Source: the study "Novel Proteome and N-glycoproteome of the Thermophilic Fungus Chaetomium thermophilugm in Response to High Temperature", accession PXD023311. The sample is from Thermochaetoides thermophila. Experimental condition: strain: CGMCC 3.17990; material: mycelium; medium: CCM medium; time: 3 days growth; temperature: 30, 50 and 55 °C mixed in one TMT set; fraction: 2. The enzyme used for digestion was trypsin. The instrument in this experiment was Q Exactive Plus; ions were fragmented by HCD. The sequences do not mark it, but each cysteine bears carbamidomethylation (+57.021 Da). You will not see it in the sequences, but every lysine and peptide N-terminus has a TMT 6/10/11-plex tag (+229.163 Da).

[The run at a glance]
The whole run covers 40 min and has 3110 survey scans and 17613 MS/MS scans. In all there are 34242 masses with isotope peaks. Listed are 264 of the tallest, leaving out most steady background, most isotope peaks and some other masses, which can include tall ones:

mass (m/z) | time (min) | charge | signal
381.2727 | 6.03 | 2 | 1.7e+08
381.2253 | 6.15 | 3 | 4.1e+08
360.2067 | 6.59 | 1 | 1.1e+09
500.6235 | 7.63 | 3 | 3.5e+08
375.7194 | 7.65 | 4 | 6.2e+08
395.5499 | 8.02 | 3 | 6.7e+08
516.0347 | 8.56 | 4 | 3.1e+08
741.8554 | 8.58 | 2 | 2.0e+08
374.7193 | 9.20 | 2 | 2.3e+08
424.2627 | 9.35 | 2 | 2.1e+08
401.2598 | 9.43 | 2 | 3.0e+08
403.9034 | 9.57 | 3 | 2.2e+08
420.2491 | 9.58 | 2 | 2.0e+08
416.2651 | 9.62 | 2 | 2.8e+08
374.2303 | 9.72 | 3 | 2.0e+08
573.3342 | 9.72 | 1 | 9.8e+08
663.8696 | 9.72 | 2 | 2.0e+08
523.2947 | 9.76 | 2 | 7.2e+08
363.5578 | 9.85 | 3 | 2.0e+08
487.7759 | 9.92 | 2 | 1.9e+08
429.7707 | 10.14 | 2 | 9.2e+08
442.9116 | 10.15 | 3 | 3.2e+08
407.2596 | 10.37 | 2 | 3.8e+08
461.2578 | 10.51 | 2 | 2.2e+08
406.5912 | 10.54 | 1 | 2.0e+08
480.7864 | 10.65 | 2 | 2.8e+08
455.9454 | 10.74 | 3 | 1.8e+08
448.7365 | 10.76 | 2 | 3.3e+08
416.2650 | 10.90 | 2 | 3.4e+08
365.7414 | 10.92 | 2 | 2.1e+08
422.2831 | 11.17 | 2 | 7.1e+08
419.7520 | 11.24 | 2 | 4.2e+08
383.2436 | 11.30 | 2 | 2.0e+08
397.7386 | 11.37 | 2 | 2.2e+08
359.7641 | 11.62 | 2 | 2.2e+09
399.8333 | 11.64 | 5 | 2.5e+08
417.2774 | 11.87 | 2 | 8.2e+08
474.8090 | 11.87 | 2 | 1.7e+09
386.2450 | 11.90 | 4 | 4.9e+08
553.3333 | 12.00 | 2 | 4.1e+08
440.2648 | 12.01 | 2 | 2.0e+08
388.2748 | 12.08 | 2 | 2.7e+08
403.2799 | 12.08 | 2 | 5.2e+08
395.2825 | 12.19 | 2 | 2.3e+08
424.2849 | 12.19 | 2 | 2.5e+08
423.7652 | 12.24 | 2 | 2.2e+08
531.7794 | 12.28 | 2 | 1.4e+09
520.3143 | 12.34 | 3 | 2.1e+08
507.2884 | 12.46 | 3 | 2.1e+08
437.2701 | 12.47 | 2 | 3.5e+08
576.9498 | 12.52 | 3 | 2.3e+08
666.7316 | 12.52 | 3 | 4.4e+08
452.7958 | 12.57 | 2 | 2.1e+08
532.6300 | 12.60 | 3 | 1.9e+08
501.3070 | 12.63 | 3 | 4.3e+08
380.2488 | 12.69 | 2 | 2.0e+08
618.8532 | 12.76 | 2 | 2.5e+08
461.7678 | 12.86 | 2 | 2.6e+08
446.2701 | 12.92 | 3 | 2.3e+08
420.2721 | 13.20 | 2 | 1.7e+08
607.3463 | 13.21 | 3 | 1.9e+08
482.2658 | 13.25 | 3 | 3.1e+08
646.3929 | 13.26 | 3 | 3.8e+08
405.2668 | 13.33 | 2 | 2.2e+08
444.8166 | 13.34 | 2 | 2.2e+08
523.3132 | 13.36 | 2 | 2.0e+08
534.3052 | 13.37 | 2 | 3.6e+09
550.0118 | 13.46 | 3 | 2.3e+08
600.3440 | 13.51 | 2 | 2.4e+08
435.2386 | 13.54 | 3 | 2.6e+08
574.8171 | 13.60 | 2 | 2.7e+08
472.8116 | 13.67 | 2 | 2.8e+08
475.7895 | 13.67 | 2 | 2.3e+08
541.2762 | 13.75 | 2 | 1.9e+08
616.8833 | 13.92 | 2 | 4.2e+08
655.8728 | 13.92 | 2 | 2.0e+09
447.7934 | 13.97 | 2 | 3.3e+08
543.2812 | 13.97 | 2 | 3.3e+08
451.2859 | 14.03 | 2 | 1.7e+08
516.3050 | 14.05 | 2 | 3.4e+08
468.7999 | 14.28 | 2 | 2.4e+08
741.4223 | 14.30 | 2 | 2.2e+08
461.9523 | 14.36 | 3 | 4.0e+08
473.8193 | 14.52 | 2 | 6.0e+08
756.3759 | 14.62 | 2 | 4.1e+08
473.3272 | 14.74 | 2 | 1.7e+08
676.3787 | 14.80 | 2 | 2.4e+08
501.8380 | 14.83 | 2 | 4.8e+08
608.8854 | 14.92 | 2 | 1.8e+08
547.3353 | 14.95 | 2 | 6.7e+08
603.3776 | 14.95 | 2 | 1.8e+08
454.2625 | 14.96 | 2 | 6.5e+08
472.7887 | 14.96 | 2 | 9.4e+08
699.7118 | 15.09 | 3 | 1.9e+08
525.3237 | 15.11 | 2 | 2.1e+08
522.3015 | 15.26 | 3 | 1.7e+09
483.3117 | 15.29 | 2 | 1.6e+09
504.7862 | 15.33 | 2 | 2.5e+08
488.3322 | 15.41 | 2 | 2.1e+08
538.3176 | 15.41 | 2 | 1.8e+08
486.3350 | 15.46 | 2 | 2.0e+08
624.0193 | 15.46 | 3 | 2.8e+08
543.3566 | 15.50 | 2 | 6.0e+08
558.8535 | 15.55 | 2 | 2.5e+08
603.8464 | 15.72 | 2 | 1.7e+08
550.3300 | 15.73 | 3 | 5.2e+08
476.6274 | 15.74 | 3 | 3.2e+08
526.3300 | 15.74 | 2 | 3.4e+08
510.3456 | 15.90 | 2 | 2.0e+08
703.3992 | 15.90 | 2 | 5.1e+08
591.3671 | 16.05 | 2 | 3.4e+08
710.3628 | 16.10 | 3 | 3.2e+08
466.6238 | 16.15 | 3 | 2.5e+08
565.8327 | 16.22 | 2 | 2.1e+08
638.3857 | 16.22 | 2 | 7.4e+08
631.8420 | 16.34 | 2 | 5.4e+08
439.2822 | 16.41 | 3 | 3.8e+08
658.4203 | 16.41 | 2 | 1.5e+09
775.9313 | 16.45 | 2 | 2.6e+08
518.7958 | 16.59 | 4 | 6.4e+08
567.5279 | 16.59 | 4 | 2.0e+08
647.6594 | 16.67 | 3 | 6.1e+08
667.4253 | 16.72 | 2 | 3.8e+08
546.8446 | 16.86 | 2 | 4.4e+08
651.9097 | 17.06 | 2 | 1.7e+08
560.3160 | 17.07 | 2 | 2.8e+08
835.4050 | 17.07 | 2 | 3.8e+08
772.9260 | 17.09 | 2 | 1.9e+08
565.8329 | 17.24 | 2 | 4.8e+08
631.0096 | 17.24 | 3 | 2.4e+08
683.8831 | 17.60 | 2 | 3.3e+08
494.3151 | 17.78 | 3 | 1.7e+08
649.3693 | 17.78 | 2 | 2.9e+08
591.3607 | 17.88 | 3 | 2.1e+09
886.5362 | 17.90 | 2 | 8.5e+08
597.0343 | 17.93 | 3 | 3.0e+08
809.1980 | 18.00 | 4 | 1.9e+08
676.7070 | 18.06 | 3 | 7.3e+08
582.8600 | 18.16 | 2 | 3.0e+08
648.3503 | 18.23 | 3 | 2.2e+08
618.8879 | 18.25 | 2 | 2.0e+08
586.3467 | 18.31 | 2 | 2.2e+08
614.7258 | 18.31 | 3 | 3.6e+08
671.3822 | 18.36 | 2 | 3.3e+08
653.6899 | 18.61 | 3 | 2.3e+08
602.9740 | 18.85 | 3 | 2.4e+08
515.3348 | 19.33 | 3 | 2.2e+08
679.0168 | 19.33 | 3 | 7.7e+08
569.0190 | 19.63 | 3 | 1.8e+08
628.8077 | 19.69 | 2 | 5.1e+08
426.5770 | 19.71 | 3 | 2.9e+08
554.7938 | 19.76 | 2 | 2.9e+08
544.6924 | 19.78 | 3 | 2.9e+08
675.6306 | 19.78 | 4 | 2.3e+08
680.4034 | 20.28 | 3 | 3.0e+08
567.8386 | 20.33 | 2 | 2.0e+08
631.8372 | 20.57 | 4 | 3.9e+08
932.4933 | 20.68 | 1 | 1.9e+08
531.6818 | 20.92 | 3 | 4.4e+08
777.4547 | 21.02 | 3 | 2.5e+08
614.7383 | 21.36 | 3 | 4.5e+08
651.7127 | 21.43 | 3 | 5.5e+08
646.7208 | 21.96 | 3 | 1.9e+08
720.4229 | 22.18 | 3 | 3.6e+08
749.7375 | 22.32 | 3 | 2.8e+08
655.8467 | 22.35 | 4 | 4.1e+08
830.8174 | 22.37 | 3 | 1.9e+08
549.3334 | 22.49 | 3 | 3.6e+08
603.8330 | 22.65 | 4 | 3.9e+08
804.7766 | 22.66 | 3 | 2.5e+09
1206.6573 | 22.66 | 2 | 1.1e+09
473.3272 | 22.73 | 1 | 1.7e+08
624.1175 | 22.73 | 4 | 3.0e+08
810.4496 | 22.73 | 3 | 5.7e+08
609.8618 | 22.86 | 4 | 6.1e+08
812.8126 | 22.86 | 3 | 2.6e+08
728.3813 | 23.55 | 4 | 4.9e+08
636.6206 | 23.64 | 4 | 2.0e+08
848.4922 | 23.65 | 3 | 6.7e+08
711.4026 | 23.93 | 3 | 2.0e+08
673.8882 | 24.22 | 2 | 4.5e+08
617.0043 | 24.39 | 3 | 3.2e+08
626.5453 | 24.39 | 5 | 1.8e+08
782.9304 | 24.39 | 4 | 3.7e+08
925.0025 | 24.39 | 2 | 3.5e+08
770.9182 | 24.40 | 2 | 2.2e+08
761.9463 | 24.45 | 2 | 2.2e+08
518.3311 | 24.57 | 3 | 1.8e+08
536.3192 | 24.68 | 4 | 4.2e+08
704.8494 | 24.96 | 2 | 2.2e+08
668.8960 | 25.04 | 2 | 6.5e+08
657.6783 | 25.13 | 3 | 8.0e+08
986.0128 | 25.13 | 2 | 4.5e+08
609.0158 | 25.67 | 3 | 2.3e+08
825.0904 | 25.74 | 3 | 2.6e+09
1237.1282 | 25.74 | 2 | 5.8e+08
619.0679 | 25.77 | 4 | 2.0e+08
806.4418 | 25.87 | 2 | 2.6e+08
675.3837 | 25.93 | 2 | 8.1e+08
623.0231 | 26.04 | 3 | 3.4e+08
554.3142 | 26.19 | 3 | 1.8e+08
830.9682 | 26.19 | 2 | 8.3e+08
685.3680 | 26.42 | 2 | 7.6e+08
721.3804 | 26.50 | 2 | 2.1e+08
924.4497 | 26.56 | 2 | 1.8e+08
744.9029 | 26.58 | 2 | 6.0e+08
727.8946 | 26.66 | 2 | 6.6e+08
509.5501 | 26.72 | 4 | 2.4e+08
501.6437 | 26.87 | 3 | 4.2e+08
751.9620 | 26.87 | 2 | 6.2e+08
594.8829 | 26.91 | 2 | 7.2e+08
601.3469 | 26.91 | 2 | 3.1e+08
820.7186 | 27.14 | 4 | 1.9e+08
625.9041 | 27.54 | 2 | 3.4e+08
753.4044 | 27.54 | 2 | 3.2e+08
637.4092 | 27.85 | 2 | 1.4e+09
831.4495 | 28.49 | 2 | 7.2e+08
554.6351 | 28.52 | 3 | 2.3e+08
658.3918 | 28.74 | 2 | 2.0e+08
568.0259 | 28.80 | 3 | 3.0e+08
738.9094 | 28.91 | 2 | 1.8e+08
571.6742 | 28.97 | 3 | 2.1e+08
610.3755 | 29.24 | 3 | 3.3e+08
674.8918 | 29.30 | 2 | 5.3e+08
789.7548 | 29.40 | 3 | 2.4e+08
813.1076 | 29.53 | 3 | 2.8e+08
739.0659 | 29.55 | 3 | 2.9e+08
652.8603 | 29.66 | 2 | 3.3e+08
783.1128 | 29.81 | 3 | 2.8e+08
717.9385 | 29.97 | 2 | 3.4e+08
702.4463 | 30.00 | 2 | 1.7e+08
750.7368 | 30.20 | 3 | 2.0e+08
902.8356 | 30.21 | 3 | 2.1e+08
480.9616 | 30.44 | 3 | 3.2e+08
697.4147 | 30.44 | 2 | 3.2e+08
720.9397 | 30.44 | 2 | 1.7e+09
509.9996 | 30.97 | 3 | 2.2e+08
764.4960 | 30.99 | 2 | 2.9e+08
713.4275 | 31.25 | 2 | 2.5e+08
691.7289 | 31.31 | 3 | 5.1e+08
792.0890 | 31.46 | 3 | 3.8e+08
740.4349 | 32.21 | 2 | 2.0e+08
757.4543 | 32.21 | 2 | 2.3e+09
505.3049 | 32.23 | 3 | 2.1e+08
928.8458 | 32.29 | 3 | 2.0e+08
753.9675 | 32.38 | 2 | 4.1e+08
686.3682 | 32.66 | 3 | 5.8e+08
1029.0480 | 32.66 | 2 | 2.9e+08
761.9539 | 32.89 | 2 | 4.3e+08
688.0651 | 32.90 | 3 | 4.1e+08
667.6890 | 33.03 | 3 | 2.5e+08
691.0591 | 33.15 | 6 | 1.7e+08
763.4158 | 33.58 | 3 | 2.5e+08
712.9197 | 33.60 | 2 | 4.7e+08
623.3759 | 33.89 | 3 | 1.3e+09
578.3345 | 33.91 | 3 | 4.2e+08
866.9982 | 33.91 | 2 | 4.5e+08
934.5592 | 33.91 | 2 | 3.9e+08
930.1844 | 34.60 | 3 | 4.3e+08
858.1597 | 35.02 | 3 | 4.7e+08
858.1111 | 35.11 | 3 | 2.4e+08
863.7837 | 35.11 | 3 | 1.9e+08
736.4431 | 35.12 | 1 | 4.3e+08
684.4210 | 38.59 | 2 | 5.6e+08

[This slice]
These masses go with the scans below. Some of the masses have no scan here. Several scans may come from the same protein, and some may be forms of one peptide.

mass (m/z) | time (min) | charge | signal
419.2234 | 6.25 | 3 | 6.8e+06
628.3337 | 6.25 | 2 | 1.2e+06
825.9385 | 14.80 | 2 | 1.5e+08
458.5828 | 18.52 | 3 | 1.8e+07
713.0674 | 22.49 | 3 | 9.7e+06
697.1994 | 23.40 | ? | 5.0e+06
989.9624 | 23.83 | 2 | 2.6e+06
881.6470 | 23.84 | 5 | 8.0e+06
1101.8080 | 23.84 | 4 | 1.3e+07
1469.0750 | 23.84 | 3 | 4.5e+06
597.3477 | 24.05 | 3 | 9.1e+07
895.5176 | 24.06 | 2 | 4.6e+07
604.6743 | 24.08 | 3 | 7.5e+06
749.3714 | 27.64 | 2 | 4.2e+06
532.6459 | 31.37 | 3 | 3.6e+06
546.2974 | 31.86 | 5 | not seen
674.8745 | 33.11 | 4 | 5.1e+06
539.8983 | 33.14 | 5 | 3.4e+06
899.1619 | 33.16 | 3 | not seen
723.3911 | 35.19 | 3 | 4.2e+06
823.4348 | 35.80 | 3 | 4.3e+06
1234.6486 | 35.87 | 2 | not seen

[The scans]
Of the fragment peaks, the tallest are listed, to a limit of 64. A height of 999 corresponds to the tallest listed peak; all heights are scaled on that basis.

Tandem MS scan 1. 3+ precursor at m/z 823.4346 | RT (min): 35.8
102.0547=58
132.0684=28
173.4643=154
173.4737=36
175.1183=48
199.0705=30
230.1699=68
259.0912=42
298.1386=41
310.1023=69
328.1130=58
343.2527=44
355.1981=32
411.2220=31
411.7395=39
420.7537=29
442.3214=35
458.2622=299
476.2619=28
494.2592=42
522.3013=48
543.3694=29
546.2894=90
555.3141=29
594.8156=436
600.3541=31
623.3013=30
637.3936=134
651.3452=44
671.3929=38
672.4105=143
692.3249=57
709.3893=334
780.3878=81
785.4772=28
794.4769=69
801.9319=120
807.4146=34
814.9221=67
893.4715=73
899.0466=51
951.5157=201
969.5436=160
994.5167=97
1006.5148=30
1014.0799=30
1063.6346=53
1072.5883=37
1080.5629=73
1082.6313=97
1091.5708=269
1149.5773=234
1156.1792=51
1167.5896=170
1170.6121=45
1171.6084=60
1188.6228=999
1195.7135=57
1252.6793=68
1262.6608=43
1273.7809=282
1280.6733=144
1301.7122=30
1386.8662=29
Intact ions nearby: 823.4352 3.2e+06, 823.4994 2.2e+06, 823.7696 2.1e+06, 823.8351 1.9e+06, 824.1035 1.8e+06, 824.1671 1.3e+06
Suggested sequence: PMPPGLEESLPPTLEELFSR
Estimated probability: 0.99
Alternative assignments: none
Peak labels: {"102.05": "imm E", "175.12": "y1", "230.17": "cleaved tag", "259.09": "internal-EE", "458.26": "b2", "494.26": "internal-PPGLE", "522.30": "y4", "546.29": "y9++", "555.31": "b3", "594.82": "y10++", "623.30": "internal-PPGLEE", "651.35": "y5", "709.39": "b5", "780.39": "y6", "893.47": "y7", "951.52": "b7", "994.52": "y8", "1080.56": "b8", "1091.57": "y9", "1149.58": "b9-H2O", "1167.59": "b9", "1170.61": "y10-H2O", "1171.61": "y10-H2O iso1", "1188.62": "y10", "1252.68": "a10", "1262.66": "b10-H2O", "1280.67": "b10", "1301.71": "y11"}

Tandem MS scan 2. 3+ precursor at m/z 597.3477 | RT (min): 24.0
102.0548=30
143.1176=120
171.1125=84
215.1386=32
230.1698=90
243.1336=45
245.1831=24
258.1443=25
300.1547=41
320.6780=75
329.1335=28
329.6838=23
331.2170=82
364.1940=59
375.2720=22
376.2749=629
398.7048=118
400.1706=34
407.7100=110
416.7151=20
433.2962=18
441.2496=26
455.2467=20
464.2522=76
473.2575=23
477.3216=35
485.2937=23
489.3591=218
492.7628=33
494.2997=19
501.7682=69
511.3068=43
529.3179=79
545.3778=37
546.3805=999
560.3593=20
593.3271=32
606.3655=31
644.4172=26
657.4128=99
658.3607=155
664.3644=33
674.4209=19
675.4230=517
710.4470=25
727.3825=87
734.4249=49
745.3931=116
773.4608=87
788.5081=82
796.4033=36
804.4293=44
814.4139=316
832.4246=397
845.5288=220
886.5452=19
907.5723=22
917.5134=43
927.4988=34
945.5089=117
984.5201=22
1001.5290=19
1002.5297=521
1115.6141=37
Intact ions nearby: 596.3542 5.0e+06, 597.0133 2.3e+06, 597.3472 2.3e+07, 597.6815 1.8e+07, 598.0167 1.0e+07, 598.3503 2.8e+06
Suggested sequence: TPTESSLGLEGLK
Estimated probability: 0.99
Alternative assignments: none
Peak labels: {"102.05": "imm E", "143.12": "internal-LG-CO", "171.11": "internal-LG", "215.14": "internal-LE-CO", "230.17": "cleaved tag", "243.13": "internal-LE", "245.18": "y2++", "258.14": "internal-SLG", "300.15": "internal-GLE", "331.22": "b1", "376.27": "y1", "489.36": "y2", "511.31": "b3-H2O", "529.32": "b3", "546.38": "y3", "657.41": "y4-H2O", "658.36": "b4", "675.42": "y4", "727.38": "b5-H2O", "745.39": "b5", "788.51": "y5", "804.43": "a6", "814.41": "b6-H2O", "832.42": "b6", "845.53": "y6", "917.51": "a7", "927.50": "b7-H2O", "945.51": "b7", "984.52": "b8-H2O", "1002.53": "b8", "1115.61": "b9"}
Probable second peptide in the scan: ITSIEITAGAETK, charge 3, m/z 598.02; its peaks: y2 477.32, y3 606.37, b4 644.42, y5 734.42, b5 773.46, b6 886.55

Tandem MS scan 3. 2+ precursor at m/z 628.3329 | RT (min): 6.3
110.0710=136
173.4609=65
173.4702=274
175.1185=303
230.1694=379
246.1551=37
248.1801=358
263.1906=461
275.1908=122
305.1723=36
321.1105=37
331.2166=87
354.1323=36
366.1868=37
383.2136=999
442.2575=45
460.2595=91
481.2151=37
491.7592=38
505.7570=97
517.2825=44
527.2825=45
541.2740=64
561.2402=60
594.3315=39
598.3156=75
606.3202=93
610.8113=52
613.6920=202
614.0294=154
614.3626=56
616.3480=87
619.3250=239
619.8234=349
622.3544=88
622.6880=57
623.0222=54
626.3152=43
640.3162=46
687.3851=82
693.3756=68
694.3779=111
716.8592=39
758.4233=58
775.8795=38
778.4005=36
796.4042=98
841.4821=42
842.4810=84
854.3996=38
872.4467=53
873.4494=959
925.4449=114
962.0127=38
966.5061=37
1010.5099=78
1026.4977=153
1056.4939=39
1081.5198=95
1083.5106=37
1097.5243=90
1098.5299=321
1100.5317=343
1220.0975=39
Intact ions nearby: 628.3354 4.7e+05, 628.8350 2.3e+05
Suggested sequence: TEGVAADHAR
Estimated probability: 0.99
Alternative assignments: none
Peak labels: {"110.07": "imm H", "175.12": "y1", "230.17": "cleaved tag", "246.16": "y2", "331.22": "b1", "366.19": "y3-NH3", "383.21": "y3", "460.26": "b2", "481.22": "y4-NH3", "505.76": "b8++", "517.28": "b3", "541.27": "b9++", "616.35": "b4", "619.33": "precursor-H2O++", "619.82": "precursor-NH3++", "640.32": "y6", "687.39": "b5", "758.42": "b6", "778.40": "y8-H2O", "796.40": "y8", "873.45": "b7", "925.44": "y9", "1010.51": "b8"}

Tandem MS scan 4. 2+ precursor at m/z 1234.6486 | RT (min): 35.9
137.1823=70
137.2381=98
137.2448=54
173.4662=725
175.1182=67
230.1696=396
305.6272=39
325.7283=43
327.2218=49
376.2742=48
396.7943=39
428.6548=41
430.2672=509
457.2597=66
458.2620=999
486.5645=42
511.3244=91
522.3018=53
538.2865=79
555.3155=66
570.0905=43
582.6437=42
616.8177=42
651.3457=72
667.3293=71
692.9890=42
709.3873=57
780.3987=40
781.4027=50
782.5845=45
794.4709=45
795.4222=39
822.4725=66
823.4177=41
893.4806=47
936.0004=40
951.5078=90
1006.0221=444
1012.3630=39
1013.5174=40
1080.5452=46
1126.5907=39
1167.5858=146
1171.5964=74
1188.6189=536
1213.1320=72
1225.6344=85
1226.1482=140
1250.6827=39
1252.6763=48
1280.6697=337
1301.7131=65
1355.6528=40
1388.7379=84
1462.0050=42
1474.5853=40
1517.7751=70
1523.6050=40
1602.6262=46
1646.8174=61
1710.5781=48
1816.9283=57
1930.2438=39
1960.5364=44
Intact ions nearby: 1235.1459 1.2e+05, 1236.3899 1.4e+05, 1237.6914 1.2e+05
Same neutral mass as scan 1, in a different charge state and at about the same time. Recurring here: scan 1's b9, b10, y1, y4, y5, y7, y10 and y11.
Suggested sequence: PMPPGLEESLPPTLEELFSR
Estimated probability: 0.99
Alternative assignments: none
Peak labels: {"175.12": "y1", "230.17": "cleaved tag", "327.22": "b1", "430.27": "a2", "458.26": "b2", "522.30": "y4", "538.29": "internal-PPTLE", "555.32": "b3", "651.35": "y5", "667.33": "internal-PPTLEE", "709.39": "b5", "822.47": "b6", "893.48": "y7", "951.51": "b7", "1006.02": "y18++", "1080.55": "b8", "1167.59": "b9", "1171.60": "y10-NH3", "1188.62": "y10", "1225.63": "precursor-H2O++", "1226.15": "precursor-NH3++", "1252.68": "a10", "1280.67": "b10", "1301.71": "y11", "1388.74": "y12", "1517.78": "y13", "1646.82": "y14", "1816.93": "y16"}

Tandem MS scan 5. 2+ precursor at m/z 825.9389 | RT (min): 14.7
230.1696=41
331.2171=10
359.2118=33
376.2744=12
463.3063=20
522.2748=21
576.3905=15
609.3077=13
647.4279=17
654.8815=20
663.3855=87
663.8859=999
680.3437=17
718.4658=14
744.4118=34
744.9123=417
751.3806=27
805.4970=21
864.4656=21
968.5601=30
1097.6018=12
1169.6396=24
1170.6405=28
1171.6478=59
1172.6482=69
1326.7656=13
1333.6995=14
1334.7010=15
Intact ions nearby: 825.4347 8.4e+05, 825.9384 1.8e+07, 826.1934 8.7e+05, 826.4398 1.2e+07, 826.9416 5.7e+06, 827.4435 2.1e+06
Suggested sequence: none found

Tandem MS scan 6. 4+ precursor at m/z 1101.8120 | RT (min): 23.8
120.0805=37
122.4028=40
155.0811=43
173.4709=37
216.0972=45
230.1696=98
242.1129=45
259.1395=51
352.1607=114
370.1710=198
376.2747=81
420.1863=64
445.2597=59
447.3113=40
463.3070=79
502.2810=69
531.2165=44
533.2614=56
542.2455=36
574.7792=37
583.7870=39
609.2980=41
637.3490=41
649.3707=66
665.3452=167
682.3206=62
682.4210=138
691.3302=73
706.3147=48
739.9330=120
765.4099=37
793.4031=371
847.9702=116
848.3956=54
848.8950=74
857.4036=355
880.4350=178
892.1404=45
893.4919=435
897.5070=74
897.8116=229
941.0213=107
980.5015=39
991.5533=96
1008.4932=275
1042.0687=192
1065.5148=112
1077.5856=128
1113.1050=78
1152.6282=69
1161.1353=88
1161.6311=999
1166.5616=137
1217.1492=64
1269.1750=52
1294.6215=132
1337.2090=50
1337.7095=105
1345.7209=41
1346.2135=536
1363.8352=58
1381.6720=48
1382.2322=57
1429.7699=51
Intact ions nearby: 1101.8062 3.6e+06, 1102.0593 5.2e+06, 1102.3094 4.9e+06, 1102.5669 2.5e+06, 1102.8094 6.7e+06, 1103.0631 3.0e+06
Suggested sequence: SGAGYQSQGTQSFNAPGSQPAATTSVTDDLKPFGESK
Estimated probability: 0.99
Alternative assignments: none
Peak labels: {"120.08": "imm F", "155.08": "internal-PG", "216.10": "internal-QS", "230.17": "cleaved tag", "242.11": "internal-PGS", "370.17": "internal-PGSQ", "376.27": "y1", "420.19": "internal-AGYQ", "445.26": "b3", "463.31": "y2", "502.28": "b4", "637.35": "a5", "649.37": "y4", "665.35": "b5", "682.42": "y8++", "739.93": "y9++", "765.41": "a6", "793.40": "b6", "847.97": "y11++", "880.44": "b7", "893.49": "y6", "897.51": "y12++", "897.81": "y22+++", "941.02": "y13++", "980.50": "a8", "991.55": "y14++", "1008.49": "b8", "1042.07": "y15++", "1065.51": "b9", "1077.59": "y16++", "1113.11": "y17++", "1152.63": "y18-H2O++", "1161.63": "y18++", "1166.56": "b10", "1217.15": "y19-NH3++", "1269.18": "y20++", "1294.62": "b11", "1337.21": "y22-H2O++", "1337.71": "y22-NH3++", "1346.21": "y22++", "1363.84": "y8"}

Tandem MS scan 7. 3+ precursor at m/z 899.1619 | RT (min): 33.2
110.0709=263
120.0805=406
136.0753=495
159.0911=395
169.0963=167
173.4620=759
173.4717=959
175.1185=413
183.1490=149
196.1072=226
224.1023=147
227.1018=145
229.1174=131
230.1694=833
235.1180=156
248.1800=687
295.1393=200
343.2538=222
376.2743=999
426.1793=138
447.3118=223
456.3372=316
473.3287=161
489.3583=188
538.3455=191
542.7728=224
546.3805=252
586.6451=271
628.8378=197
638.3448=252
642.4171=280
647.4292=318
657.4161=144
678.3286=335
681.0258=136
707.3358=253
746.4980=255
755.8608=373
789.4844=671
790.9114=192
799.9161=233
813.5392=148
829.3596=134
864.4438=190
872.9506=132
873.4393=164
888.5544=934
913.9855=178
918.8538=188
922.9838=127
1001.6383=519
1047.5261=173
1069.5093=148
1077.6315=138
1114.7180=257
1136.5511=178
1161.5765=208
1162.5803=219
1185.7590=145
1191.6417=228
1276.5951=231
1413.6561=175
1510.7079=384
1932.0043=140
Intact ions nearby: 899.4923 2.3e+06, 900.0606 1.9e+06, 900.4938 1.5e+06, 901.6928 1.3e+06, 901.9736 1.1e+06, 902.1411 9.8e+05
Suggested sequence: IIWFVILAPHDNEQHDLLHR
Estimated probability: 0.99
Alternative assignments: none
Peak labels: {"110.07": "imm H", "120.08": "imm F", "159.09": "imm W", "175.12": "y1", "230.17": "cleaved tag", "343.25": "b1", "456.34": "b2", "538.35": "y4", "642.42": "b3", "707.34": "y11++", "755.86": "y12++", "789.48": "b4", "888.55": "b5", "1001.64": "b6", "1047.53": "y8", "1114.72": "b7", "1161.58": "y9", "1162.58": "y9 iso1", "1185.76": "b8", "1276.60": "y10", "1413.66": "y11", "1510.71": "y12"}

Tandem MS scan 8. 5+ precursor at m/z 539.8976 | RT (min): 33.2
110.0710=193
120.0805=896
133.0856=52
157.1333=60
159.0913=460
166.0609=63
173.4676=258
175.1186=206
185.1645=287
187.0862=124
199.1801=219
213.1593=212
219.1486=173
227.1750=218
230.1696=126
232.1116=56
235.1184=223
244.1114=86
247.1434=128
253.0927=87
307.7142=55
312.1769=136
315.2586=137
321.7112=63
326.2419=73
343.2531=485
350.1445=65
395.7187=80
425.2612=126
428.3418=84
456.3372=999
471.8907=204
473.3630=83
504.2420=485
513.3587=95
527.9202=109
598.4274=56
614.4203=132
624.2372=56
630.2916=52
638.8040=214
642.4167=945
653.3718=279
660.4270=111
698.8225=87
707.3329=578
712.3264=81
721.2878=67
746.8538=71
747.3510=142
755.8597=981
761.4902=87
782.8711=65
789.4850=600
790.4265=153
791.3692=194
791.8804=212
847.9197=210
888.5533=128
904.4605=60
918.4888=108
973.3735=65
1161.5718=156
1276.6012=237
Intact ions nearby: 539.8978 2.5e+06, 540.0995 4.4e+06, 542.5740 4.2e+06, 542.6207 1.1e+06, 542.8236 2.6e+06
The same neutral mass as scan 7, at another charge and at about the same time. The peaks in common include that scan's b3, b4, b5, y1, y9, y10, y11++ and y12++.
Suggested sequence: IIWFVILAPHDNEQHDLLHR
Estimated probability: 0.99
Alternative assignments: none
Peak labels: {"110.07": "imm H", "120.08": "imm F", "159.09": "imm W", "175.12": "y1", "185.16": "internal-VI-CO", "199.18": "internal-IL-CO", "213.16": "internal-VI", "219.15": "internal-FV-CO", "227.18": "internal-IL", "230.17": "cleaved tag", "235.12": "internal-PH", "247.14": "internal-FV", "253.09": "internal-HD", "312.18": "y2", "315.26": "a1", "326.24": "internal-VIL", "343.25": "b1", "350.14": "internal-PHD", "395.72": "y6++", "425.26": "y3", "428.34": "a2", "456.34": "b2", "471.89": "y11+++", "504.24": "y12+++", "527.92": "y13+++", "614.42": "a3", "630.29": "y10-NH3++", "638.80": "y10++", "642.42": "b3", "653.37": "y5", "698.82": "y11-NH3++", "707.33": "y11++", "721.29": "internal-PHDNEQ", "746.85": "y12-H2O++", "747.35": "y12-NH3++", "755.86": "y12++", "761.49": "a4", "782.87": "y13-NH3++", "789.49": "b4", "790.43": "y6", "847.92": "y14++", "888.55": "b5", "904.46": "y15++", "918.49": "y7", "1161.57": "y9", "1276.60": "y10"}

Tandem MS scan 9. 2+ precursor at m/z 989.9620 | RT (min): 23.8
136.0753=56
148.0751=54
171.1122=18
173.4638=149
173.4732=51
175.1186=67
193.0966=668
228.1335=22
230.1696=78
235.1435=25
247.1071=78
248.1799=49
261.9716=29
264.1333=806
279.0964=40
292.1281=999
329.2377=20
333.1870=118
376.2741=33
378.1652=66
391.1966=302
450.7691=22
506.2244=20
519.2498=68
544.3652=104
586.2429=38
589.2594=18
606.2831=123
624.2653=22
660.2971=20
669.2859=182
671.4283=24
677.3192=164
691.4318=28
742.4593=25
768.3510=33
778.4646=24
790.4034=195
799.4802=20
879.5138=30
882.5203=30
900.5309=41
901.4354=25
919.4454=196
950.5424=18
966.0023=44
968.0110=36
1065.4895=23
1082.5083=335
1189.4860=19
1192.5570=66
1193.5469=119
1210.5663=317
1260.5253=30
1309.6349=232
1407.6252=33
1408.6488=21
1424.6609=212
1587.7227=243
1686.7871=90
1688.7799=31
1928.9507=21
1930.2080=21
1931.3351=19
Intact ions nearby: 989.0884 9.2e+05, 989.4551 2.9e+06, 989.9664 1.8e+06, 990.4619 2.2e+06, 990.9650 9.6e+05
Suggested sequence: unassigned

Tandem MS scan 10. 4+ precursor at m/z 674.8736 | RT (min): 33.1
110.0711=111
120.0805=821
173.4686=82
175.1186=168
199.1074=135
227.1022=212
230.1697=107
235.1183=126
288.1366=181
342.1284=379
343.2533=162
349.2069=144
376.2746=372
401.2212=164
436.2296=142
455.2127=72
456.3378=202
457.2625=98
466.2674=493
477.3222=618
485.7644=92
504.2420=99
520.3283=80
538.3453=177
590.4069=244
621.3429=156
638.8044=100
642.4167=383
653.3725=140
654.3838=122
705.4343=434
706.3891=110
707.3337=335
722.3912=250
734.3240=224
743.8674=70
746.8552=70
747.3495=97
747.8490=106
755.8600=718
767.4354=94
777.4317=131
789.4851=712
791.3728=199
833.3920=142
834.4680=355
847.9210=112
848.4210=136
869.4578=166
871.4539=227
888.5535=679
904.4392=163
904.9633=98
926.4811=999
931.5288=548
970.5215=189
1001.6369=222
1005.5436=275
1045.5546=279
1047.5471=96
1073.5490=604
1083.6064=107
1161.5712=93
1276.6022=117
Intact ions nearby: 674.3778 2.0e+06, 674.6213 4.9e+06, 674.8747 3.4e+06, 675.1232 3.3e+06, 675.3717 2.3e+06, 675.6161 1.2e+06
Suggested sequence: IIWFVILAPHDNEQHDLLHR as its M+1 isotope
Estimated probability: 0.99
Alternative assignments: none
Peak labels: {"110.07": "imm H", "120.08": "imm F", "175.12": "y1", "230.17": "cleaved tag", "343.25": "b1", "456.34": "b2", "504.24": "y12+++", "538.35": "y4", "638.80": "y10++", "642.42": "b3", "653.37": "y5", "707.33": "y11++", "746.86": "y12-H2O++", "747.35": "y12-NH3++", "747.85": "y12-NH3++ iso1", "755.86": "y12++", "789.49": "b4", "791.37": "y13++", "847.92": "y14++", "848.42": "y14++ iso1", "888.55": "b5", "1001.64": "b6", "1161.57": "y9", "1276.60": "y10"}

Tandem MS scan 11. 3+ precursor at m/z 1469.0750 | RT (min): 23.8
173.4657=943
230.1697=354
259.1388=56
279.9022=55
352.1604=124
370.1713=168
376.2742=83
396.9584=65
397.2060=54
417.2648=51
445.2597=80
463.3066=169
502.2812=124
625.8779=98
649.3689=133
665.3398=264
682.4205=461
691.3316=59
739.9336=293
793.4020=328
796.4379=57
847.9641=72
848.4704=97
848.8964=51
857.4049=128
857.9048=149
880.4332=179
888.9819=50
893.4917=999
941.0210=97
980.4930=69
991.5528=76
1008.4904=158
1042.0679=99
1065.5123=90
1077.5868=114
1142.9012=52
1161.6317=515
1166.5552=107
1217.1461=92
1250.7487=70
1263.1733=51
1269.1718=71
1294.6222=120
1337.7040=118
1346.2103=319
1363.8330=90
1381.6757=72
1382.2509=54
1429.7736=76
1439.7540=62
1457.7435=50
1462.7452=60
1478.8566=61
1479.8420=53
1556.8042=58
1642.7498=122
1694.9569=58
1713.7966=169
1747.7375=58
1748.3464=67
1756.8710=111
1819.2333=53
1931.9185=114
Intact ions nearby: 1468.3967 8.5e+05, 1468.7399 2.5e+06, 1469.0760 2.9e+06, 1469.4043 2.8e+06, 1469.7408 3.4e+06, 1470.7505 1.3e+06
Suggested sequence: SGAGYQSQGTQSFNAPGSQPAATTSVTDDLKPFGESK as its M+1 isotope
Estimated probability: 0.99
Alternative assignments: none
Peak labels: {"230.17": "cleaved tag", "370.17": "internal-PGSQ", "376.27": "y1", "417.26": "a3", "445.26": "b3", "463.31": "y2", "502.28": "b4", "625.88": "y7++", "649.37": "y4", "665.34": "b5", "682.42": "y8++", "739.93": "y9++", "793.40": "b6", "796.44": "y5", "847.96": "y11++", "848.47": "y11++ iso1", "880.43": "b7", "893.49": "y6", "941.02": "y13++", "980.49": "a8", "991.55": "y14++", "1008.49": "b8", "1042.07": "y15++", "1065.51": "b9", "1077.59": "y16++", "1161.63": "y18++", "1166.56": "b10", "1217.15": "y19-NH3++", "1250.75": "y7", "1269.17": "y20++", "1294.62": "b11", "1337.70": "y22-NH3++", "1346.21": "y22++", "1363.83": "y8", "1462.75": "precursor-H2O+++", "1478.86": "y9", "1642.75": "b14", "1713.80": "b15"}

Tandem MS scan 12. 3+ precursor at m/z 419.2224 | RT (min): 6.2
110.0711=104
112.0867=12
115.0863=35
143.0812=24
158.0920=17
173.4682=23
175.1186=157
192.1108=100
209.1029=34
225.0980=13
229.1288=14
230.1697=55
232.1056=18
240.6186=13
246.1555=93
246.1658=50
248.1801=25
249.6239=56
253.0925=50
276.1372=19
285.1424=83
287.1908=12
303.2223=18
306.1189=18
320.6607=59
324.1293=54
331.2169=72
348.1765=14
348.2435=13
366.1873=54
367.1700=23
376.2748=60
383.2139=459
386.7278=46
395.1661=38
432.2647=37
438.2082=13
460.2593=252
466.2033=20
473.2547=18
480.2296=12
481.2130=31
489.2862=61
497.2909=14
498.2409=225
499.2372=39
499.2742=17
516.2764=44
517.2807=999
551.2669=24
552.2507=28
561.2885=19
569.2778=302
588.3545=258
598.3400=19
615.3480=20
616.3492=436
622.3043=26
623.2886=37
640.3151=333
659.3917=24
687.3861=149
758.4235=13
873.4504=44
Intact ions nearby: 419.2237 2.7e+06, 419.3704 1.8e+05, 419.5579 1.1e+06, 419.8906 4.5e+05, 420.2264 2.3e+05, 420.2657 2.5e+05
Same neutral mass as scan 3, in a different charge state and at about the same time. Shared peaks include scan 3's b4, b5, b6, b7, y1, y2, y3 and y6.
Suggested sequence: TEGVAADHAR
Estimated probability: 0.99
Alternative assignments: none
Peak labels: {"110.07": "imm H", "112.09": "imm R-NH3", "115.09": "internal-AA-CO", "143.08": "internal-AA", "158.09": "y1-NH3", "175.12": "y1", "192.11": "y3++", "209.10": "internal-HA", "225.10": "internal-DH-CO", "229.13": "y2-NH3", "230.17": "cleaved tag", "240.62": "y4-H2O++", "246.16": "y2", "249.62": "y4++", "253.09": "internal-DH", "276.14": "y5-H2O++", "285.14": "y5++", "303.22": "a1", "320.66": "y6++", "324.13": "internal-ADH", "331.22": "b1", "366.19": "y3-NH3", "383.21": "y3", "395.17": "internal-AADH", "432.26": "a2", "460.26": "b2", "480.23": "y4-H2O", "481.21": "y4-NH3", "489.29": "a3", "498.24": "y4", "499.27": "b3-H2O", "517.28": "b3", "551.27": "y5-H2O", "552.25": "y5-NH3", "569.28": "y5", "588.35": "a4", "598.34": "b4-H2O", "616.35": "b4", "622.30": "y6-H2O", "623.29": "y6-NH3", "640.32": "y6", "659.39": "a5", "687.39": "b5", "758.42": "b6", "873.45": "b7"}

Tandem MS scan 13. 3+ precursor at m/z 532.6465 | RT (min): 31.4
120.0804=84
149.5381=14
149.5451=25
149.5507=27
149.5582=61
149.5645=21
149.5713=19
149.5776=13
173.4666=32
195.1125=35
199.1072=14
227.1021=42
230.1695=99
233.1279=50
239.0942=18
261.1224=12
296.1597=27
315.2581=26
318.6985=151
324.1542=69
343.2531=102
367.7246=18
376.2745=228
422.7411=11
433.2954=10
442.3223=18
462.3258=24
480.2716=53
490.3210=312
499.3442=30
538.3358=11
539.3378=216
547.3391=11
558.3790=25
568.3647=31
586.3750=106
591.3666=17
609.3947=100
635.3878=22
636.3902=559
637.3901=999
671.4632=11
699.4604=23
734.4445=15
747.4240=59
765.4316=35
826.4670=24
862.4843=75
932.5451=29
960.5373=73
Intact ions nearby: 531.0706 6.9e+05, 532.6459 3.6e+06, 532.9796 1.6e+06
Suggested sequence: LFFPPEPYK
Estimated probability: 0.99
Alternative assignments: none
Peak labels: {"120.08": "imm F", "195.11": "internal-PP", "199.11": "internal-PE-CO", "227.10": "internal-PE", "230.17": "cleaved tag", "233.13": "internal-PY-CO", "261.12": "internal-PY", "315.26": "a1", "318.70": "y3++", "324.15": "internal-PPE", "343.25": "b1", "376.27": "y1", "422.74": "y5-H2O++", "462.33": "a2", "480.27": "y6++", "490.32": "b2", "539.34": "y2", "609.39": "a3", "636.39": "y3", "637.39": "b3", "734.44": "b4", "747.42": "y4-H2O", "765.43": "y4", "862.48": "y5", "932.55": "a6", "960.54": "b6"}

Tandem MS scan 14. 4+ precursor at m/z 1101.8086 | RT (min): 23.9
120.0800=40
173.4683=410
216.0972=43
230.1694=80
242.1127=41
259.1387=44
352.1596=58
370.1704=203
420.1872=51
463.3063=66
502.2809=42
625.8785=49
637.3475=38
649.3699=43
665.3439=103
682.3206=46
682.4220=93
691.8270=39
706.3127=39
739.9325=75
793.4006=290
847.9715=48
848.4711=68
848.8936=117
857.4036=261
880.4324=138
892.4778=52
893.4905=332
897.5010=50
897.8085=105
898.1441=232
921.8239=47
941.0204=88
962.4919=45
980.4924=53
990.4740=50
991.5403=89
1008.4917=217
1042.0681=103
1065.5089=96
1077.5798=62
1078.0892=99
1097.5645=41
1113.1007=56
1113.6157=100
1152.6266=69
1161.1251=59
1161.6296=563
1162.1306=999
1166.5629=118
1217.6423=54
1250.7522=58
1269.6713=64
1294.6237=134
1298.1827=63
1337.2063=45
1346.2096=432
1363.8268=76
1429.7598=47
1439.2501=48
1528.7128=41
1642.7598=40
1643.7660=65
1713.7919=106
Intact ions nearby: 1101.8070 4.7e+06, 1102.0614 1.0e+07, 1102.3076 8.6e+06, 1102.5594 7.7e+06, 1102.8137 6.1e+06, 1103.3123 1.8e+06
The same precursor as scan 6 and at about the same time. Recurring here: scan 6's y13++, y14++, y15++, y16++, y17++, y18++, y22++ and y22+++.
Suggested sequence: SGAGYQSQGTQSFNAPGSQPAATTSVTDDLKPFGESK
Estimated probability: 0.99
Alternative assignments: none
Peak labels: {"120.08": "imm F", "216.10": "internal-QS", "230.17": "cleaved tag", "242.11": "internal-PGS", "370.17": "internal-PGSQ", "420.19": "internal-AGYQ", "463.31": "y2", "502.28": "b4", "625.88": "y7++", "637.35": "a5", "649.37": "y4", "665.34": "b5", "682.42": "y8++", "739.93": "y9++", "793.40": "b6", "847.97": "y11++", "848.47": "y11++ iso1", "880.43": "b7", "893.49": "y6", "897.50": "y12++", "897.81": "y22+++", "898.14": "y22+++ iso1", "941.02": "y13++", "980.49": "a8", "990.47": "b8-H2O", "991.54": "y14++", "1008.49": "b8", "1042.07": "y15++", "1065.51": "b9", "1077.58": "y16++", "1078.09": "y16++ iso1", "1113.10": "y17++", "1152.63": "y18-H2O++", "1161.63": "y18++", "1162.13": "y18++ iso1", "1166.56": "b10", "1250.75": "y7", "1294.62": "b11", "1337.21": "y22-H2O++", "1346.21": "y22++", "1363.83": "y8", "1429.76": "y24-H2O++", "1528.71": "b13", "1642.76": "b14", "1643.77": "b14 iso1", "1713.79": "b15"}

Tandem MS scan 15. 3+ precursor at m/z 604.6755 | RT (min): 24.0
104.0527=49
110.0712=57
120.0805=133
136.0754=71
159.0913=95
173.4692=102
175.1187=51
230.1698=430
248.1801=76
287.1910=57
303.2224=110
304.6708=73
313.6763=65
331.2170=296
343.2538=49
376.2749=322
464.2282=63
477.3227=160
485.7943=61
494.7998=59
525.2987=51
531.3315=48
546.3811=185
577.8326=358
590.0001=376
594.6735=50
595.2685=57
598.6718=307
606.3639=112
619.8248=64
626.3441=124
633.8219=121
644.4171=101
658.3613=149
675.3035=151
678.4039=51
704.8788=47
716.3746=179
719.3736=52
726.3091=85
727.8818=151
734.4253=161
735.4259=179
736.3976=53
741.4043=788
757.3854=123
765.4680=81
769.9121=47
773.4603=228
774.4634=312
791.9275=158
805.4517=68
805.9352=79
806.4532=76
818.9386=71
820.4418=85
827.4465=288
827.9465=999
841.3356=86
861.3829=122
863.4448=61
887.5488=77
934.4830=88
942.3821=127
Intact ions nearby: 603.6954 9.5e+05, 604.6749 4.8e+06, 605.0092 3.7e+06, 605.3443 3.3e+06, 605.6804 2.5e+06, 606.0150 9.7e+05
Suggested sequence: no reliable match

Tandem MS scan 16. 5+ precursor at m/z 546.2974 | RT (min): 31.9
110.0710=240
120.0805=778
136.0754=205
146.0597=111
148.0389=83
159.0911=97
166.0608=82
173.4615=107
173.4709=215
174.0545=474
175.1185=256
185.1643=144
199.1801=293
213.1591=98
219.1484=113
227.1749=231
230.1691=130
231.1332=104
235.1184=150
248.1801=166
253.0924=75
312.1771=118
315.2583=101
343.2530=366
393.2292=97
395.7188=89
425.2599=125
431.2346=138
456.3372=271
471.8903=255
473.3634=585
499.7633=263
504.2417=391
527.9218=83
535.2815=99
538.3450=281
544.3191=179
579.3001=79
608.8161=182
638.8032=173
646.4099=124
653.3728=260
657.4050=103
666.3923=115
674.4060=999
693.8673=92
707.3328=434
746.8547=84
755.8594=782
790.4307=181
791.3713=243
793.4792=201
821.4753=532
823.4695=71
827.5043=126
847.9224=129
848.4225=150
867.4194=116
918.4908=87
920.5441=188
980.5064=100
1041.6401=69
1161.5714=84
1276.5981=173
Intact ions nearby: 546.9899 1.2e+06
Relative to scan 7, this peptide measures about 31.99 Da heavier. The peaks in common include that scan's b1, b2, y1, y4, y9, y10, y11++ and y12++. Moved by the same mass: scan 7's b3 to 674.41, b4 to 821.48, b5 to 920.54.
Suggested sequence: IIW(+31.99)FVILAPHDNEQHDLLHR
Estimated probability: 0.90
Alternative assignments: none
Peak labels: {"110.07": "imm H", "120.08": "imm F", "159.09": "imm W", "175.12": "y1", "185.16": "internal-VI-CO", "199.18": "internal-IL-CO", "213.16": "internal-VI", "227.17": "internal-IL", "230.17": "cleaved tag", "235.12": "internal-PH", "253.09": "internal-HD", "312.18": "y2", "315.26": "a1", "343.25": "b1", "395.72": "y6++", "425.26": "y3", "456.34": "b2", "471.89": "y11+++", "504.24": "y12+++", "527.92": "y13+++", "538.35": "y4", "638.80": "y10++", "646.41": "a3", "653.37": "y5", "674.41": "b3", "707.33": "y11++", "746.85": "y12-H2O++", "755.86": "y12++", "790.43": "y6", "791.37": "y13++", "793.48": "a4", "821.48": "b4", "847.92": "y14++", "848.42": "y14++ iso1", "918.49": "y7", "920.54": "b5", "1161.57": "y9", "1276.60": "y10"}

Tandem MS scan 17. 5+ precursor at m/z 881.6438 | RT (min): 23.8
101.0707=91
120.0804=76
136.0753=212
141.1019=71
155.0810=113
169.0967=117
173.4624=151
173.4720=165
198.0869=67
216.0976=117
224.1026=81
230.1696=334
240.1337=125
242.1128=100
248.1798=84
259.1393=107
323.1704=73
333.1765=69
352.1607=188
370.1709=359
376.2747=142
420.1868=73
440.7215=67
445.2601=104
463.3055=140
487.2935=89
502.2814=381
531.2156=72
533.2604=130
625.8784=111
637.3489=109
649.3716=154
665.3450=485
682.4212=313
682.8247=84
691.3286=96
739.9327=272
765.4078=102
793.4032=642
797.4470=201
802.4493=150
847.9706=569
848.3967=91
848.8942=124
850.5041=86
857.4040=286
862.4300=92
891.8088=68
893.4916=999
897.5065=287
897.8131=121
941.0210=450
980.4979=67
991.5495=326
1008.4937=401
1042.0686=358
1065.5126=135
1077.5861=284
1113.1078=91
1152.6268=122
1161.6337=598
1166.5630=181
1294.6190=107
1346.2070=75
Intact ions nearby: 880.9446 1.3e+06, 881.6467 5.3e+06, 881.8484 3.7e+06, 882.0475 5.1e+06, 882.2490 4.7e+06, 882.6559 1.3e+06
The same neutral mass as scan 14, at another charge and at about the same time. The peaks in common include scan 14's y13++, y14++, y15++, y16++, y17++, y18++, y22++ and y22+++.
Suggested sequence: SGAGYQSQGTQSFNAPGSQPAATTSVTDDLKPFGESK
Estimated probability: 0.99
Alternative assignments: none
Peak labels: {"101.07": "imm Q", "120.08": "imm F", "136.08": "imm Y", "141.10": "internal-AP-CO", "155.08": "internal-PG", "169.10": "internal-AP", "198.09": "internal-QS-H2O", "216.10": "internal-QS", "224.10": "internal-PGS-H2O", "230.17": "cleaved tag", "240.13": "internal-PAA", "242.11": "internal-PGS", "370.17": "internal-PGSQ", "376.27": "y1", "420.19": "internal-AGYQ", "445.26": "b3", "463.31": "y2", "502.28": "b4", "625.88": "y7++", "637.35": "a5", "649.37": "y4", "665.35": "b5", "682.42": "y8++", "739.93": "y9++", "765.41": "a6", "793.40": "b6", "797.45": "y10++", "847.97": "y11++", "862.43": "b7-H2O", "893.49": "y6", "897.51": "y12++", "897.81": "y22+++", "941.02": "y13++", "980.50": "a8", "991.55": "y14++", "1008.49": "b8", "1042.07": "y15++", "1065.51": "b9", "1077.59": "y16++", "1113.11": "y17++", "1152.63": "y18-H2O++", "1161.63": "y18++", "1166.56": "b10", "1294.62": "b11", "1346.21": "y22++"}

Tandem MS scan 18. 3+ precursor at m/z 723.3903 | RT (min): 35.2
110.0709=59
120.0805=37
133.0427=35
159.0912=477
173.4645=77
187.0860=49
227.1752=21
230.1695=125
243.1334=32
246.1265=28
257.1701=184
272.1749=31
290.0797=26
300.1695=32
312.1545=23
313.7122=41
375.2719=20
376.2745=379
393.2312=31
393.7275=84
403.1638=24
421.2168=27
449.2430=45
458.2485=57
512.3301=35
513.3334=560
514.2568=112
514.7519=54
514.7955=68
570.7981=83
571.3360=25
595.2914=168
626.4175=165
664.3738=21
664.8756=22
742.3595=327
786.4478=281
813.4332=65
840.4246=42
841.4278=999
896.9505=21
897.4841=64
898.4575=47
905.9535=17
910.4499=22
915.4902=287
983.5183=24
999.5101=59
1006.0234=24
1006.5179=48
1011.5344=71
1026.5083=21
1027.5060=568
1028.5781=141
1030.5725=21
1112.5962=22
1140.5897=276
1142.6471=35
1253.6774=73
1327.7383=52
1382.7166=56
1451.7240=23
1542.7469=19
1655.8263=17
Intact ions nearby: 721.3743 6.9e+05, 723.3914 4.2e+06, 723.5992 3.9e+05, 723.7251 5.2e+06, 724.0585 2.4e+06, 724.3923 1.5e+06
Suggested sequence: YSDFVWLLECLHK
Estimated probability: 0.99
Alternative assignments: none
Peak labels: {"110.07": "imm H", "120.08": "imm F", "133.04": "imm C(cam)", "159.09": "imm W", "227.18": "internal-LL", "230.17": "cleaved tag", "243.13": "internal-LE", "257.17": "y2++", "272.17": "internal-WL-CO", "290.08": "internal-EC", "300.17": "internal-WL", "313.71": "y3++", "376.27": "y1", "393.23": "b1", "393.73": "y4++", "403.16": "internal-LEC", "449.24": "y5-H2O++", "458.25": "y5++", "513.33": "y2", "514.80": "y6++", "571.34": "y7++", "595.29": "b3", "626.42": "y3", "664.37": "y8++", "664.88": "y8++ iso1", "742.36": "b4", "786.45": "y4", "813.43": "a5", "841.43": "b5", "896.95": "b12++", "897.48": "y5-H2O", "898.46": "y5-NH3", "915.49": "y5", "999.51": "a6", "1027.51": "b6", "1028.58": "y6", "1112.60": "a7", "1140.59": "b7", "1253.68": "b8", "1327.74": "y8", "1382.72": "b9", "1542.75": "b10", "1655.83": "b11"}

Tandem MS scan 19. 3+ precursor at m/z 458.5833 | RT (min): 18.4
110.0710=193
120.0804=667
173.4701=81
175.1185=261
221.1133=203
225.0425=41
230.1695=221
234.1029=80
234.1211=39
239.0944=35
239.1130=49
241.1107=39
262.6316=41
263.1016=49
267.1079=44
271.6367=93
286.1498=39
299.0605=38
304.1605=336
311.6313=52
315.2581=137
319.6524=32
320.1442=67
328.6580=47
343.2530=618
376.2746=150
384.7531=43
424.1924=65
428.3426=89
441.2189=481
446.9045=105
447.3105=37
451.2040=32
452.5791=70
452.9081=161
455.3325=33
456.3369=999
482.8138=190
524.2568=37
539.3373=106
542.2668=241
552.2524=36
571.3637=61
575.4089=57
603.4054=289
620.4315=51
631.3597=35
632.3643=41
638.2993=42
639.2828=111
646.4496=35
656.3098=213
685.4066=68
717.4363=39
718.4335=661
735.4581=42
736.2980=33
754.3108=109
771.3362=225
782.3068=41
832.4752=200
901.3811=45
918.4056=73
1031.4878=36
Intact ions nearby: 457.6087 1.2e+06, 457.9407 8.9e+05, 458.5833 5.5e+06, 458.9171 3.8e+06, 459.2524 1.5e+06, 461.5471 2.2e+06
Suggested sequence: LLFDNTHER
Estimated probability: 0.99
Alternative assignments: none
Peak labels: {"110.07": "imm H", "120.08": "imm F", "175.12": "y1", "221.11": "y3++", "230.17": "cleaved tag", "239.11": "internal-TH", "262.63": "y4-H2O++", "263.10": "internal-FD", "267.11": "internal-HE", "271.64": "y4++", "286.15": "y2-H2O", "304.16": "y2", "315.26": "a1", "319.65": "y5-H2O++", "320.14": "y5-NH3++", "328.66": "y5++", "343.25": "b1", "424.19": "y3-NH3", "428.34": "a2", "441.22": "y3", "452.58": "precursor-H2O+++", "452.91": "precursor-NH3+++", "456.34": "b2", "524.26": "y4-H2O", "542.27": "y4", "575.41": "a3", "603.41": "b3", "638.30": "y5-H2O", "639.28": "y5-NH3", "656.31": "y5", "718.43": "b4", "754.31": "y6-NH3", "771.34": "y6", "832.48": "b5", "901.38": "y7-NH3", "918.41": "y7", "1031.49": "y8"}

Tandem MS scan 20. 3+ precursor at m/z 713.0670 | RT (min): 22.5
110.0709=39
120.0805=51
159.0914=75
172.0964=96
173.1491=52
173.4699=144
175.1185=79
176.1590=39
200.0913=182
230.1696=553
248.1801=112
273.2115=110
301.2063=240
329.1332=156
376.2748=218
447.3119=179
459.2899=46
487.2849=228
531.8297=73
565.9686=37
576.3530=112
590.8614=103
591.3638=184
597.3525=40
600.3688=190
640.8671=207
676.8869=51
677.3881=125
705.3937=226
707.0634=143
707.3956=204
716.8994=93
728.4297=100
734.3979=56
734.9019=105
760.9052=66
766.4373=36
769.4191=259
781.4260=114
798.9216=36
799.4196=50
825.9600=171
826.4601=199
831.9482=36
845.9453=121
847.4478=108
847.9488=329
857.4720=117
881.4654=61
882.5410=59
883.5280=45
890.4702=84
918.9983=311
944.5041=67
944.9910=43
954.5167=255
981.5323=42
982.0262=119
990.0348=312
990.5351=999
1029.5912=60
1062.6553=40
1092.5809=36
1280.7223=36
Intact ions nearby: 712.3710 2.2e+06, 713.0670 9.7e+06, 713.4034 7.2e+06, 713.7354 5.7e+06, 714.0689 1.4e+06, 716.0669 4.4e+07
Suggested sequence: AWIQESMKEEAK
Estimated probability: 0.99
Alternative assignments: none
Peak labels: {"159.09": "imm W", "230.17": "cleaved tag", "273.21": "a1", "301.21": "b1", "376.27": "y1", "447.31": "y2", "459.29": "a2", "487.28": "b2", "531.83": "y5++", "576.35": "y3", "597.35": "y6++", "600.37": "b3", "640.87": "y7++", "705.39": "y4", "707.06": "precursor-H2O+++", "707.40": "precursor-NH3+++", "716.90": "b8++", "728.43": "b4", "760.91": "y9-NH3++", "769.42": "y9++", "781.43": "b9++", "825.96": "y10++", "826.46": "y10++ iso1", "845.95": "b10++", "857.47": "b5", "881.47": "b11++", "919.00": "y11++", "944.50": "b6", "1062.66": "y5", "1280.72": "y7"}

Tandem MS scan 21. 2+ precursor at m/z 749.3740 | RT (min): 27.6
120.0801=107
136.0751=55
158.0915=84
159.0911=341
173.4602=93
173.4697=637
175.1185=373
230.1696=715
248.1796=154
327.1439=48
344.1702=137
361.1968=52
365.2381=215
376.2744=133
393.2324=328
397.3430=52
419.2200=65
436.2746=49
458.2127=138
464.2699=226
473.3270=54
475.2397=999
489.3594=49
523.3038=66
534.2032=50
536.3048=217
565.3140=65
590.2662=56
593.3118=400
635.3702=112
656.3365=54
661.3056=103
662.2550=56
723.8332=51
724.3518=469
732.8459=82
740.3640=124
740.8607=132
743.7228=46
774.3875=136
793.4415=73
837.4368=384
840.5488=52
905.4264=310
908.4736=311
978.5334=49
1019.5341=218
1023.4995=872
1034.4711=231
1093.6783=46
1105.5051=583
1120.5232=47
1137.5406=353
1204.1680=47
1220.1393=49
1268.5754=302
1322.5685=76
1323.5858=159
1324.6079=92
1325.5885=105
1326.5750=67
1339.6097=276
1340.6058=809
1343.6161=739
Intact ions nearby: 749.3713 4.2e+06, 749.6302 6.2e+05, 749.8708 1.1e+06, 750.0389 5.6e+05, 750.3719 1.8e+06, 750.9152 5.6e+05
Suggested sequence: YAEMLADNWR
Estimated probability: 0.90
Alternative assignments: none
Peak labels: {"136.08": "imm Y", "158.09": "y1-NH3", "159.09": "imm W", "175.12": "y1", "230.17": "cleaved tag", "344.17": "y2-NH3", "361.20": "y2", "365.24": "a1", "393.23": "b1", "436.27": "a2", "458.21": "y3-NH3", "464.27": "b2", "475.24": "y3", "565.31": "a3", "590.27": "y4", "593.31": "b3", "661.31": "y5", "724.35": "b4", "740.36": "precursor-H2O++", "740.86": "precursor-NH3++", "774.39": "y6", "837.44": "b5", "905.43": "y7", "908.47": "b6", "1023.50": "b7", "1034.47": "y8", "1105.51": "y9", "1120.52": "b8-NH3", "1137.54": "b8"}

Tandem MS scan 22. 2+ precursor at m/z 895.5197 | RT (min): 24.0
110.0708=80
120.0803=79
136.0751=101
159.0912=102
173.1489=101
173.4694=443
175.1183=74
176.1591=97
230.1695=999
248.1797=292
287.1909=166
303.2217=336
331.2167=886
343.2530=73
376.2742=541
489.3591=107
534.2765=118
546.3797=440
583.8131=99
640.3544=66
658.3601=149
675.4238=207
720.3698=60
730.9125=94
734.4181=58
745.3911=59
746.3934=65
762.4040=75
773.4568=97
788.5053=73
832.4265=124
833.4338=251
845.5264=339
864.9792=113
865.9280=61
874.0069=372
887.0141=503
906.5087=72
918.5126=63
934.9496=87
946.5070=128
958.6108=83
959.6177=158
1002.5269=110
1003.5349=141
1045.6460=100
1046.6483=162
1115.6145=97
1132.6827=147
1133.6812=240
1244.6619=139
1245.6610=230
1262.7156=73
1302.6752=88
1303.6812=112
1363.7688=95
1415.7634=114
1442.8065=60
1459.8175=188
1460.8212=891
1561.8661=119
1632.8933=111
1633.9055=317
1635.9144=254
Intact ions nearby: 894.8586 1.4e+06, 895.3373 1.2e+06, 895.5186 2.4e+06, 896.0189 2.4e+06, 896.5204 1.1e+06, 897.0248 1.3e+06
Same neutral mass as scan 2, in a different charge state and at about the same time. The peaks in common include that scan's b8, b9, y1, y2, y3, y4, y5 and y6.
Suggested sequence: TPTESSLGLEGLK
Estimated probability: 0.99
Alternative assignments: none
Peak labels: {"230.17": "cleaved tag", "303.22": "a1", "331.22": "b1", "376.27": "y1", "489.36": "y2", "546.38": "y3", "640.35": "b4-H2O", "658.36": "b4", "675.42": "y4", "745.39": "b5", "788.51": "y5", "832.43": "b6", "845.53": "y6", "958.61": "y7", "1002.53": "b8", "1045.65": "y8", "1115.61": "b9", "1132.68": "y9", "1244.66": "b10", "1459.82": "y12"}

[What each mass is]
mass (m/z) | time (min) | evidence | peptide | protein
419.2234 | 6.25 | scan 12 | TEGVAADHAR | Sorting nexin MVP1 (G0SFU7)
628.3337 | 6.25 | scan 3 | TEGVAADHAR | Sorting nexin MVP1 (G0SFU7)
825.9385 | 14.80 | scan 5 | not assigned | -
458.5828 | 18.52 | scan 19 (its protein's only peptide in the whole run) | LLFDNTHER | Translation initiation factor eIF2B subunit delta (G0S811) (rests on one peptide)
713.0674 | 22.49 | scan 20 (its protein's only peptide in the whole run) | AWIQESMKEEAK | Glutathione S-transferase-like protein (G0SH05) (rests on one peptide)
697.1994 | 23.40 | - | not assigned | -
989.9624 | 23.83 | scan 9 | not assigned | -
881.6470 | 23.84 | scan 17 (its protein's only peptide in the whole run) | SGAGYQSQGTQSFNAPGSQPAATTSVTDDLKPFGESK | RNA polymerase II degradation factor 1 (G0S6P4) (rests on one peptide)
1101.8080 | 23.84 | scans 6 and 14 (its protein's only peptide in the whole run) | SGAGYQSQGTQSFNAPGSQPAATTSVTDDLKPFGESK | RNA polymerase II degradation factor 1 (G0S6P4) (rests on one peptide)
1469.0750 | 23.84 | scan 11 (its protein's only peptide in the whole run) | SGAGYQSQGTQSFNAPGSQPAATTSVTDDLKPFGESK as its M+1 isotope | RNA polymerase II degradation factor 1 (G0S6P4) (rests on one peptide)
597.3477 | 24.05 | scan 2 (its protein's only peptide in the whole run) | TPTESSLGLEGLK | Ornithine carbamoyltransferase, mitochondrial (G0S045) (rests on one peptide)
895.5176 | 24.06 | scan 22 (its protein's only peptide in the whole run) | TPTESSLGLEGLK | Ornithine carbamoyltransferase, mitochondrial (G0S045) (rests on one peptide)
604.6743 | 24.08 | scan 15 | not assigned | -
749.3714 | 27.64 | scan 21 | YAEMLADNWR | Sorting nexin MVP1 (G0SFU7)
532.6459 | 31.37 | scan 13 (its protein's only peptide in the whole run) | LFFPPEPYK | N(6)-L-threonylcarbamoyladenine synthase (G0SEV0) (rests on one peptide)
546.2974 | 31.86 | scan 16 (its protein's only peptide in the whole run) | IIW(+31.99)FVILAPHDNEQHDLLHR | 26S proteasome regulatory subunit rpn5-like protein (G0S1L4) (rests on one peptide)
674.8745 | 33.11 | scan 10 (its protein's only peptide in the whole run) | IIWFVILAPHDNEQHDLLHR as its M+1 isotope | 26S proteasome regulatory subunit rpn5-like protein (G0S1L4) (rests on one peptide)
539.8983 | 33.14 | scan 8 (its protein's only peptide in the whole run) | IIWFVILAPHDNEQHDLLHR | 26S proteasome regulatory subunit rpn5-like protein (G0S1L4) (rests on one peptide)
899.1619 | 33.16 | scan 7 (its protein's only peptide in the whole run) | IIWFVILAPHDNEQHDLLHR | 26S proteasome regulatory subunit rpn5-like protein (G0S1L4) (rests on one peptide)
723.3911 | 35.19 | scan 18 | YSDFVWLLECLHK | Sorting nexin MVP1 (G0SFU7)
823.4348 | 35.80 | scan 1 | PMPPGLEESLPPTLEELFSR | Sorting nexin MVP1 (G0SFU7)
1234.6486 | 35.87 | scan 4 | PMPPGLEESLPPTLEELFSR | Sorting nexin MVP1 (G0SFU7)

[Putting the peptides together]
- Scans 1, 3, 4, 12, 18 and 21: 4 peptides of Sorting nexin MVP1 (CTHT_0072190, G0SFU7, Chaetomium thermophilum). These scans cover residues 381-393, 477-496, 522-531 and 701-710 of its 723 residues.